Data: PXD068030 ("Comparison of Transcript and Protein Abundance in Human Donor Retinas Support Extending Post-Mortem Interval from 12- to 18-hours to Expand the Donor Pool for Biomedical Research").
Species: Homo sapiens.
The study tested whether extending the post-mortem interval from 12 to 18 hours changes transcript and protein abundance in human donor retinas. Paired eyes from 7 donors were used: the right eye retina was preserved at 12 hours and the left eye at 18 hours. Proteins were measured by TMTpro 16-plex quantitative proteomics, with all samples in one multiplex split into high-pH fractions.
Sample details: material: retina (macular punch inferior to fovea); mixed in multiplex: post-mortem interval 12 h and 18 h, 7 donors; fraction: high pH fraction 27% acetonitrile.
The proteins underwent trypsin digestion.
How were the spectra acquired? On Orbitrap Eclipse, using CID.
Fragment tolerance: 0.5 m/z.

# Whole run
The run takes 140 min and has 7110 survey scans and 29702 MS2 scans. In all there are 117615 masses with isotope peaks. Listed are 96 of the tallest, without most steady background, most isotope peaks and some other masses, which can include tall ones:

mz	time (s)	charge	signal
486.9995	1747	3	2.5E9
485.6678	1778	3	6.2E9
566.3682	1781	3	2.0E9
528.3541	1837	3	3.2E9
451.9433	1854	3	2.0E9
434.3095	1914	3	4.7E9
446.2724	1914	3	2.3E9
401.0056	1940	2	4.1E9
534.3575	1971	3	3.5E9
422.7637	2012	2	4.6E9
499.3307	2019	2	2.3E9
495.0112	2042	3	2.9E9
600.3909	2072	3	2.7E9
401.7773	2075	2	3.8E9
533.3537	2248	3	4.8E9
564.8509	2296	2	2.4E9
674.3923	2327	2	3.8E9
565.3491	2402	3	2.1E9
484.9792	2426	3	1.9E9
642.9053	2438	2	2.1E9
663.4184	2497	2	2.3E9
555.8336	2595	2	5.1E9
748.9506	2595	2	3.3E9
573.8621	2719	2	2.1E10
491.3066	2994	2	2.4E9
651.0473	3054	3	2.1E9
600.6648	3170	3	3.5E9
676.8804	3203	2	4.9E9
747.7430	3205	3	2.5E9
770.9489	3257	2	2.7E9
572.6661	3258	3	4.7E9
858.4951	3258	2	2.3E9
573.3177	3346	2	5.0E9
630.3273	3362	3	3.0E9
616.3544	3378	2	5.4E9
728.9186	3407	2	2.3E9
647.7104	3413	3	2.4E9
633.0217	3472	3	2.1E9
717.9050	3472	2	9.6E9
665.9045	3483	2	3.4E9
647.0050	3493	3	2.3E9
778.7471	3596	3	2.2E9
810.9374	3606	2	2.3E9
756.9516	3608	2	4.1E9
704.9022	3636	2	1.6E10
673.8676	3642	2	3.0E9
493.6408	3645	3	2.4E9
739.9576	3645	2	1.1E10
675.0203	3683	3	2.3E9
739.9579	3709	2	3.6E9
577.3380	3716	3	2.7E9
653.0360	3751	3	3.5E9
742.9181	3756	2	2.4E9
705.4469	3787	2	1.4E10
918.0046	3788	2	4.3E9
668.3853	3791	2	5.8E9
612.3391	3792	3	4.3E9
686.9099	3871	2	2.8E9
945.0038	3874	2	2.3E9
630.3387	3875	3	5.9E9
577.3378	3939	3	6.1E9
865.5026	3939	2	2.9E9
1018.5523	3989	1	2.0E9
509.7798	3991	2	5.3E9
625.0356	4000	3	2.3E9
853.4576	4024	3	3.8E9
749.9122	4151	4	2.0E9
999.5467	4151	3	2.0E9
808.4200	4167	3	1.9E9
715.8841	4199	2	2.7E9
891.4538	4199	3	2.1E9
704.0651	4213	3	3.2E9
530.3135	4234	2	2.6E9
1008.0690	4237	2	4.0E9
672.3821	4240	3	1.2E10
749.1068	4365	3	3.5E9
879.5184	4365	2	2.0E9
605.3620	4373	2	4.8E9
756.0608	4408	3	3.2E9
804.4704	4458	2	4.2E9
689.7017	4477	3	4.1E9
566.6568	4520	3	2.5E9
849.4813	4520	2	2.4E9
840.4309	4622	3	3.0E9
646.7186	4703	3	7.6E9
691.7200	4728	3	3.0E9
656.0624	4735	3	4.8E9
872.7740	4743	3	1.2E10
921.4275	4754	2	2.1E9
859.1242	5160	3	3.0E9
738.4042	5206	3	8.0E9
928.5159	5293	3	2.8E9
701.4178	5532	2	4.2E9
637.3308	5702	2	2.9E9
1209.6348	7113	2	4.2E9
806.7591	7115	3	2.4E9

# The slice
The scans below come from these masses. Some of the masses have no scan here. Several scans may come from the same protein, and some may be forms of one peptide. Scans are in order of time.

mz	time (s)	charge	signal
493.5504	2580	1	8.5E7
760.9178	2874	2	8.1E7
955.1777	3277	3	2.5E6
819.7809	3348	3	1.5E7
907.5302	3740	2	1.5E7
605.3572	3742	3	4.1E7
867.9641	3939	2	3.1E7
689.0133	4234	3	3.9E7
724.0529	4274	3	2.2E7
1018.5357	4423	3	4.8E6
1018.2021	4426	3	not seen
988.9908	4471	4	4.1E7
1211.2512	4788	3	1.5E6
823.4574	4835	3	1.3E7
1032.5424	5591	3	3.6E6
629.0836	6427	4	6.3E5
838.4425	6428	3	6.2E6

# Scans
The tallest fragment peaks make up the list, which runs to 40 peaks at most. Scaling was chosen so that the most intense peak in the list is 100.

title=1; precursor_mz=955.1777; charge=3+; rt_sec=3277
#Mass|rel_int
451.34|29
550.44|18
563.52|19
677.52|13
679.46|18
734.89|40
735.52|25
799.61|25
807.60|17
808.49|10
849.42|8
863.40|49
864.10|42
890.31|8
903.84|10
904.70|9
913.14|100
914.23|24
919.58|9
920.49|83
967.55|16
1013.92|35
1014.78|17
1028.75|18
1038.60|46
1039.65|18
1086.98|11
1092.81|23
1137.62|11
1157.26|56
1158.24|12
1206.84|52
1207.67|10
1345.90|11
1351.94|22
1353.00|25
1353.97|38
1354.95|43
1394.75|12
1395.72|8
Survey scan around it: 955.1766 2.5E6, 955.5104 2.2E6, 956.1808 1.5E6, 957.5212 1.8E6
Match: (tmtpro)-WK(tmtpro)SDEVDEQVAC(cam)QEVK(tmtpro) isolated at M+1
Probability correct: 99%
Fragment ions: 451.34 y1 | 550.44 y2 | 563.52 b4 2+ | 677.52 b6 2+ | 679.46 y3 | 734.89 b7 2+ | 799.61 b8 2+ | 807.60 y4 | 808.49 y4 isotope | 863.40 b9 2+ | 913.14 b10 2+ | 967.55 y5 | 1028.75 b12 2+ | 1038.60 y6 | 1039.65 y6 isotope | 1092.81 b13 2+ | 1137.62 y7 | 1157.26 b14 2+ | 1206.84 b15 2+ | 1353.97 b6 | 1394.75 y9 | 1395.72 y9 isotope

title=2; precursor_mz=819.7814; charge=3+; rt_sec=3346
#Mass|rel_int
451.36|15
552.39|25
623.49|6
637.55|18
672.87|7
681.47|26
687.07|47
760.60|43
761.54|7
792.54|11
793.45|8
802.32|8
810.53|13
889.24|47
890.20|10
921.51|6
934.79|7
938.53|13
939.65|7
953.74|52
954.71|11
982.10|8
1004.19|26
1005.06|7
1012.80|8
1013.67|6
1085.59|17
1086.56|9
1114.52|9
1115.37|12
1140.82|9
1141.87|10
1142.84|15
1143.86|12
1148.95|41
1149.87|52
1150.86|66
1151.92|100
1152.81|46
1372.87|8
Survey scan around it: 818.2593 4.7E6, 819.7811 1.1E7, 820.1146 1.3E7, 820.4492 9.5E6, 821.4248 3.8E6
Match: (tmtpro)-ERPPAPSSFVFQEETK(tmtpro)
Probability correct: 99%
Fragment ions: 451.36 y1 | 552.39 y2 | 637.55 b9 2+ | 681.47 y3 | 687.07 b10 2+ | 760.60 b11 2+ | 792.54 y4-H2O | 802.32 y11 2+ | 810.53 y4 | 889.24 b13 2+ | 921.51 y5-NH3 | 934.79 y14 2+ | 938.53 y5 | 939.65 y5 isotope | 953.74 b14 2+ | 1004.19 b15 2+ | 1012.80 y15 2+ | 1085.59 y6 | 1086.56 y6 isotope | 1372.87 b10

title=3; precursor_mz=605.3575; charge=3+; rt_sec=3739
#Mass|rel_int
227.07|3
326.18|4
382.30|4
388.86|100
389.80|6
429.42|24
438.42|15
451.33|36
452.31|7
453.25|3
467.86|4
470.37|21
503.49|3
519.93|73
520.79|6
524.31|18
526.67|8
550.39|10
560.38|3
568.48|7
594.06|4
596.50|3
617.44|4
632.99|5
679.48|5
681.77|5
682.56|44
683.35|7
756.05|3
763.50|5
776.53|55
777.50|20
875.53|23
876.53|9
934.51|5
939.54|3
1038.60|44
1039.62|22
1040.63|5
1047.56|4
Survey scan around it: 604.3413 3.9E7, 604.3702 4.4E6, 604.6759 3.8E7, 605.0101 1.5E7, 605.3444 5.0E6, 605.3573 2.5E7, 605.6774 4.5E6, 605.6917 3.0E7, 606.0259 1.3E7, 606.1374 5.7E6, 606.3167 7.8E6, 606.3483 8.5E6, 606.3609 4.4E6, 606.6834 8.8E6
Match: (tmtpro)-EQISLYPEVK(tmtpro)
Probability correct: 99%
Fragment ions: 388.86 y4 2+ | 429.42 b5-H2O 2+ | 438.42 b5 2+ | 451.33 y1 | 452.31 y1 isotope | 470.37 y5 2+ | 519.93 b6 2+ | 526.67 y6 2+ | 550.39 y2 | 568.48 b7 2+ | 632.99 b8 2+ | 679.48 y3 | 682.56 b9 2+ | 776.53 y4 | 777.50 y4 isotope | 875.53 b5 | 876.53 b5 isotope | 939.54 y5 | 1038.60 b6 | 1039.62 b6 isotope

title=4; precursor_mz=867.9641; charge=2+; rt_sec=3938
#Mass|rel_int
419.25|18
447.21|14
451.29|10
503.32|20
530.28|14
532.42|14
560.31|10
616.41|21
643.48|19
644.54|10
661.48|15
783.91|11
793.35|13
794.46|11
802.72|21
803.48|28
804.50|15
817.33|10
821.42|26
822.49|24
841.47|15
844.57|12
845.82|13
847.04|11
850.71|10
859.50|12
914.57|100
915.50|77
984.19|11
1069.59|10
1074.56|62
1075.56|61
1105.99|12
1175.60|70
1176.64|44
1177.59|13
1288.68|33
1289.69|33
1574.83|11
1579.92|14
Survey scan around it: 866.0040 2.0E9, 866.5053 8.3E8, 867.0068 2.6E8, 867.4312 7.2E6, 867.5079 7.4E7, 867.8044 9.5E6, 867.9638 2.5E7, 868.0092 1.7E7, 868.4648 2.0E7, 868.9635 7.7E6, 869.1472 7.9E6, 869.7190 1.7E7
Match: not identified

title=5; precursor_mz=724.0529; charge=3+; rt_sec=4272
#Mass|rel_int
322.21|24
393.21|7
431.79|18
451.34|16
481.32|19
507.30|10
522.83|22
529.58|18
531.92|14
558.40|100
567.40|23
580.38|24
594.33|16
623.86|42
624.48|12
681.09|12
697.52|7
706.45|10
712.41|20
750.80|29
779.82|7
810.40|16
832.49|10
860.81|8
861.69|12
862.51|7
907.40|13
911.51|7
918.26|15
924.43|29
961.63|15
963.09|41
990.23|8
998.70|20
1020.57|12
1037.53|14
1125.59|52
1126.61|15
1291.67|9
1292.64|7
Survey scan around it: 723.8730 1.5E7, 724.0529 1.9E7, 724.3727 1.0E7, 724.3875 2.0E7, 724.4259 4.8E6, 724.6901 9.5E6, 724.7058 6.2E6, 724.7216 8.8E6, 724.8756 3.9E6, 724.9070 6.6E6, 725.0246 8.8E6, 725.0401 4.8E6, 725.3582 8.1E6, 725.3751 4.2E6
Match: (tmtpro)-SQLSAAVTALNSESNFAR
Probability correct: 90%
Fragment ions: 393.21 y3 | 431.79 b6 2+ | 481.32 b7 2+ | 507.30 y4 | 531.92 b8 2+ | 558.40 b9-H2O 2+ | 567.40 b9 2+ | 594.33 y5 | 623.86 b10 2+ | 681.09 b11 2+ | 779.82 b13-H2O 2+ | 810.40 y7 | 832.49 b14 2+ | 862.51 b6 | 907.40 y8-NH3 | 924.43 y8 | 961.63 b7 | 963.09 b16 2+ | 998.70 b17 2+ | 1037.53 y9 | 1291.67 y12-NH3 | 1292.64 y12-NH3 isotope

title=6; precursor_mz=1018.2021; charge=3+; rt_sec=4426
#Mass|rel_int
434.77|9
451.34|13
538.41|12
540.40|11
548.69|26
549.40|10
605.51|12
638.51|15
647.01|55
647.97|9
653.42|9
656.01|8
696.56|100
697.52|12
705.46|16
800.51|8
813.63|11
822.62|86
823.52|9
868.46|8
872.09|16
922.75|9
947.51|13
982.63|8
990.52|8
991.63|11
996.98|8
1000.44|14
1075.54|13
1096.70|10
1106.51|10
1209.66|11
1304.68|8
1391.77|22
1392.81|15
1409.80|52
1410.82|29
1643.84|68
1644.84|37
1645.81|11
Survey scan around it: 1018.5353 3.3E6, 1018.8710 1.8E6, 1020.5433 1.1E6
Match: (tmtpro)-GSQQYR(cit)ALTVPELTQQM(ox)FDSK(tmtpro)
Probability correct: 90%
Fragment ions: 434.77 b5 2+ | 451.34 y1 | 538.41 y2 | 605.51 b8 2+ | 647.01 b9-H2O 2+ | 653.42 y3 | 656.01 b9 2+ | 696.56 b10-H2O 2+ | 705.46 b4 or b10 2+ | 800.51 y4 | 813.63 y11-H2O 2+ | 822.62 y11 2+ | 868.46 b5 | 872.09 y12 2+ | 922.75 y13 2+ | 947.51 y5 | 1075.54 y6 | 1096.70 b7 | 1209.66 b8 | 1304.68 y8 | 1391.77 b10-H2O | 1392.81 b10-H2O isotope | 1409.80 b10 | 1410.82 b10 isotope | 1643.84 y11 | 1644.84 y11 isotope

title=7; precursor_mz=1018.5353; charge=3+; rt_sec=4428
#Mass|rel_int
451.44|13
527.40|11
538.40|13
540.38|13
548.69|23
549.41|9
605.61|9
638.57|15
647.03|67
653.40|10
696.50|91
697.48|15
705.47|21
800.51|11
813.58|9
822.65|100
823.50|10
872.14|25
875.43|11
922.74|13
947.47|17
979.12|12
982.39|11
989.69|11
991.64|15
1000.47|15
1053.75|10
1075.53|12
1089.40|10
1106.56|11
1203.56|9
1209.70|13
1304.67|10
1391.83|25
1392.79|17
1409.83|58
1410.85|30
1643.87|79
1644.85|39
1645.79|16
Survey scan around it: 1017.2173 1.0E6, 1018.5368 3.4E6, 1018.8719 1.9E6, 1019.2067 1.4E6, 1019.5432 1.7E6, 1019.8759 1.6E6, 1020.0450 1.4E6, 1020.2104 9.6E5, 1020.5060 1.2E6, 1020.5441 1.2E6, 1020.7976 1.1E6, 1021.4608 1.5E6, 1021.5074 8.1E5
Match: (tmtpro)-GSQQ(deam)YRALTVPELTQQM(ox)FDSK(tmtpro) isolated at M+1
Probability correct: 45%
Competing matches: (tmtpro)-GSQ(deam)QYRALTVPELTQQM(ox)FDSK(tmtpro) isolated at M+1, 45%
Fragment ions, taking the likeliest candidate: 451.44 y1 | 538.40 y2 | 549.41 a3 | 605.61 b8 2+ | 647.03 b9-H2O 2+ | 653.40 y3 | 696.50 b10-H2O 2+ | 705.47 b10 2+ | 800.51 y4 | 813.58 y11-H2O 2+ | 822.65 y11 2+ | 872.14 y12 2+ | 875.43 b13 2+ | 922.74 y13 2+ | 947.47 y5 | 979.12 y14 2+ | 989.69 b15 2+ | 1053.75 b16 2+ | 1075.53 y6 | 1203.56 y7 | 1209.70 b8 | 1304.67 y8 | 1391.83 b10-H2O | 1392.79 b10-H2O isotope | 1409.83 b10 | 1410.85 b10 isotope | 1643.87 y11 | 1644.85 y11 isotope

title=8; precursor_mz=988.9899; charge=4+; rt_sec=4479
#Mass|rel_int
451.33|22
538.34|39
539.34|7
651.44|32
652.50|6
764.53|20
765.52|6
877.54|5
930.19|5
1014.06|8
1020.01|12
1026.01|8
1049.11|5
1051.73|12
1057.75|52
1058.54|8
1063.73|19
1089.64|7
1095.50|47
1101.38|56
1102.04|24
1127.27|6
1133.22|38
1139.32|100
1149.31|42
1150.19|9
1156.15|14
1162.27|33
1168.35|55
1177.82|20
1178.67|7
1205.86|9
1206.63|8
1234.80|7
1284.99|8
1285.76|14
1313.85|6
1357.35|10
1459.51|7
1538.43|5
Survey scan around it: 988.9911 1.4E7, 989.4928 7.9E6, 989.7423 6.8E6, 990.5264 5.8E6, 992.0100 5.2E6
Match: (tmtpro)-ESESC(cam)DC(cam)LQGFQLTHSLGGGTGSGM(ox)GTLLISK(tmtpro) isolated at M+1
Probability correct: 85%
Fragment ions: 451.33 y1 | 538.34 y2 | 539.34 y2 isotope | 651.44 y3 | 652.50 y3 isotope | 764.53 y4 | 765.52 y4 isotope | 877.54 y5 | 1049.11 b15 2+ | 1102.04 y29 3+ | 1149.31 b17 2+ | 1168.35 y21 2+ | 1177.82 b18 2+ | 1205.86 b19 2+ | 1234.80 b20 2+ | 1284.99 b21 2+ | 1313.85 b22 2+ | 1357.35 b23 2+ | 1538.43 b27 2+

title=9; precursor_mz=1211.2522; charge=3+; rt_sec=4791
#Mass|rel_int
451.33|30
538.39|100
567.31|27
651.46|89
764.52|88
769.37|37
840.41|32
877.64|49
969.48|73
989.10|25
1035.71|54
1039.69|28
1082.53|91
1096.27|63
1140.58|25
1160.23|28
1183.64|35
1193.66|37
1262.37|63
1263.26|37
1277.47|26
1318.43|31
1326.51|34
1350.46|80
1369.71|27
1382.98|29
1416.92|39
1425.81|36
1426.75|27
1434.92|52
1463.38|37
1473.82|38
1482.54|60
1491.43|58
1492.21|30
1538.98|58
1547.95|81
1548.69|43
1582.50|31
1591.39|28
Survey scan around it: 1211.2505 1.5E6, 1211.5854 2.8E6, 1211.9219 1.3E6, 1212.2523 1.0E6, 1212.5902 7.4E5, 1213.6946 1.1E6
Match: ESESC(cam)DC(cam)LQGFQLTHSLGGGTGSGMGTLLISK(tmtpro)
Probability correct: 90%
Fragment ions: 451.33 y1 | 538.39 y2 | 651.46 y3 | 764.52 y4 | 877.64 y5 | 989.10 y18 2+ | 1035.71 y7 | 1039.69 y19 2+ | 1082.53 b20 2+ | 1096.27 y20 2+ | 1160.23 y21 2+ | 1262.37 y23 2+ | 1326.51 y24 2+ | 1382.98 y25 2+ | 1425.81 b28-H2O 2+ | 1434.92 b28 2+ | 1491.43 b29 2+ | 1547.95 b30 2+ | 1591.39 b31 2+

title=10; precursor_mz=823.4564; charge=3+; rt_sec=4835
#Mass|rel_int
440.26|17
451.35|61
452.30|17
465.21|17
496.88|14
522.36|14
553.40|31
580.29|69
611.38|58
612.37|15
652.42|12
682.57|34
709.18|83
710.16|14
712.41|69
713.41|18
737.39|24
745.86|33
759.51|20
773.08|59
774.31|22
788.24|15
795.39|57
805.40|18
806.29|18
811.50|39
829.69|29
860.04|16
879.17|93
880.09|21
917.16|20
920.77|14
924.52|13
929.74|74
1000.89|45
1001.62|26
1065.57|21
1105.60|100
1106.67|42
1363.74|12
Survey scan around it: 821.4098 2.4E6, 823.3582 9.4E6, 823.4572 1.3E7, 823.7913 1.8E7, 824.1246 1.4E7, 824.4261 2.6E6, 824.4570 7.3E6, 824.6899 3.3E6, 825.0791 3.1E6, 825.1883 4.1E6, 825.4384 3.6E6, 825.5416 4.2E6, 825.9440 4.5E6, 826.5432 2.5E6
Match: (tmtpro)-ETESQLLPDVGAIVTC(cam)K(tmtpro)
Probability correct: 90%
Fragment ions: 440.26 b5 2+ | 451.35 y1 | 452.30 y1 isotope | 496.88 b6 2+ | 611.38 y2 | 612.37 y2 isotope | 682.57 y10 2+ | 709.18 b10 2+ | 712.41 y3 | 713.41 y3 isotope | 737.39 b11 2+ | 773.08 b12 2+ | 795.39 y12 2+ | 811.50 y4 | 829.69 b13 2+ | 879.17 b14 2+ | 920.77 b15-H2O 2+ | 924.52 y5 | 929.74 b15 2+ | 1105.60 b7 | 1106.67 b7 isotope | 1363.74 y10

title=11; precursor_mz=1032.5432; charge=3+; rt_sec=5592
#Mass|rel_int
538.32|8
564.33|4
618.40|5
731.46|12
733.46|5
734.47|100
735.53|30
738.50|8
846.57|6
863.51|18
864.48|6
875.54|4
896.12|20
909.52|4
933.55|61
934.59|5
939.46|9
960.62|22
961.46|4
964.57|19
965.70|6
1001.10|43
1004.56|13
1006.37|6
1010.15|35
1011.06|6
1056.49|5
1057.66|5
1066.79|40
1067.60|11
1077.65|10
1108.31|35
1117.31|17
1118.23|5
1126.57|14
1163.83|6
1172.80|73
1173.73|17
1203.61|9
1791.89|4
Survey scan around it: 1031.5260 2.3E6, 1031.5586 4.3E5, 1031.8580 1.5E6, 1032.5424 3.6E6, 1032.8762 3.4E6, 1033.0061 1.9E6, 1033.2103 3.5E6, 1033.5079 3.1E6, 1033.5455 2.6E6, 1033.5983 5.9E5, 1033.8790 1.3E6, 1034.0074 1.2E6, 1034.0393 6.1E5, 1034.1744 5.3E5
Match: (tmtpro)-TTC(cam)LEFFSNATDVEVLTEPVSK(tmtpro)
Probability correct: 90%
Fragment ions: 538.32 y2 | 734.47 y4 | 735.53 y4 isotope | 738.50 b10 2+ | 863.51 y5 | 864.48 y5 isotope | 896.12 b13 2+ | 909.52 b5 | 960.62 b14 2+ | 964.57 y6 | 965.70 y6 isotope | 1001.10 b15-H2O 2+ | 1010.15 b15 2+ | 1056.49 b6 | 1066.79 b16 2+ | 1077.65 y7 | 1108.31 b17-H2O 2+ | 1117.31 b17 2+ | 1172.80 b18-H2O 2+ | 1203.61 b7

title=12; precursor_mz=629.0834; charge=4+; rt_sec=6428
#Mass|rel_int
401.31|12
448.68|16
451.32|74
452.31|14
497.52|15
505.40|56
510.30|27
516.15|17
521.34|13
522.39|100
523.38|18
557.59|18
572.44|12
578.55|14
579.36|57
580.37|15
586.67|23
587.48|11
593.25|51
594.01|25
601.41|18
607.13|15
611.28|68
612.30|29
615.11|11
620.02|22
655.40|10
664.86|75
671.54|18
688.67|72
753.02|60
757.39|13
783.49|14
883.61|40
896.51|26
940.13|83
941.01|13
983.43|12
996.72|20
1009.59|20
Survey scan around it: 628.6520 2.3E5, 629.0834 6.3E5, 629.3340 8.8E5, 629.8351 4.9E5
Match: (tmtpro)-YWELIYEDSM(ox)DLIAK(tmtpro)
Probability correct: 99%
Fragment ions: 451.32 y1 | 452.31 y1 isotope | 522.39 y2 | 523.38 y2 isotope | 607.13 y8 2+ | 671.54 y9 2+ | 753.02 y10 2+ | 783.49 b3 | 883.61 b11 2+ | 896.51 b4 | 940.13 b12 2+ | 996.72 b13 2+ | 1009.59 b5

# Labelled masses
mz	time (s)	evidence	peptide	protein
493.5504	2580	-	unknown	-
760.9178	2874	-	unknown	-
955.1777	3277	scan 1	(tmtpro)-WK(tmtpro)SDEVDEQVAC(cam)QEVK(tmtpro) isolated at M+1	AKAP12
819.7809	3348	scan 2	(tmtpro)-ERPPAPSSFVFQEETK(tmtpro)	AKAP12
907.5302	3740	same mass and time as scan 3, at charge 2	(tmtpro)-EQISLYPEVK(tmtpro)	NDUFAF4
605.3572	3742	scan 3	(tmtpro)-EQISLYPEVK(tmtpro)	NDUFAF4
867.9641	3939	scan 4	unknown	-
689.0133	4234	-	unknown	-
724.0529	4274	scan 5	(tmtpro)-SQLSAAVTALNSESNFAR	CS
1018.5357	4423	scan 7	(tmtpro)-GSQQ(deam)YRALTVPELTQQM(ox)FDSK(tmtpro) isolated at M+1 (uncertain)	TUBB2B (or a close relative)
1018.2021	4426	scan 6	(tmtpro)-GSQQYR(cit)ALTVPELTQQM(ox)FDSK(tmtpro)	TUBB2B (or a close relative)
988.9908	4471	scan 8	(tmtpro)-ESESC(cam)DC(cam)LQGFQLTHSLGGGTGSGM(ox)GTLLISK(tmtpro) isolated at M+1	TUBB2B (or a close relative)
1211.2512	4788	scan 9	ESESC(cam)DC(cam)LQGFQLTHSLGGGTGSGMGTLLISK(tmtpro)	TUBB2B (or a close relative)
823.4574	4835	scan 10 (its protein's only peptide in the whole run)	(tmtpro)-ETESQLLPDVGAIVTC(cam)K(tmtpro)	EXOSC1 (rests on one peptide)
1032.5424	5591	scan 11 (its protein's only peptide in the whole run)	(tmtpro)-TTC(cam)LEFFSNATDVEVLTEPVSK(tmtpro)	TK2 (rests on one peptide)
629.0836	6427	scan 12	(tmtpro)-YWELIYEDSM(ox)DLIAK(tmtpro)	CS
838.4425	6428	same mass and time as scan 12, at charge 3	(tmtpro)-YWELIYEDSM(ox)DLIAK(tmtpro)	CS

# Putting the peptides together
- Scans 1 and 2: 2 peptides of A-kinase anchor protein 12 (AKAP12, Q02952). These scans cover residues 1219-1234 and 1510-1525 of its 1782 residues.
- Scans 5 and 12: 2 peptides of Citrate synthase, mitochondrial (CS, O75390). These scans cover residues 166-183 and 194-208 of its 466 residues.
- Scans 6, 7, 8 and 9: 2 peptides of Tubulin beta-2B chain (TUBB2B, Q9BVA1). These scans cover residues 123-154 and 277-297 of its 445 residues. Each could also come from a close relative.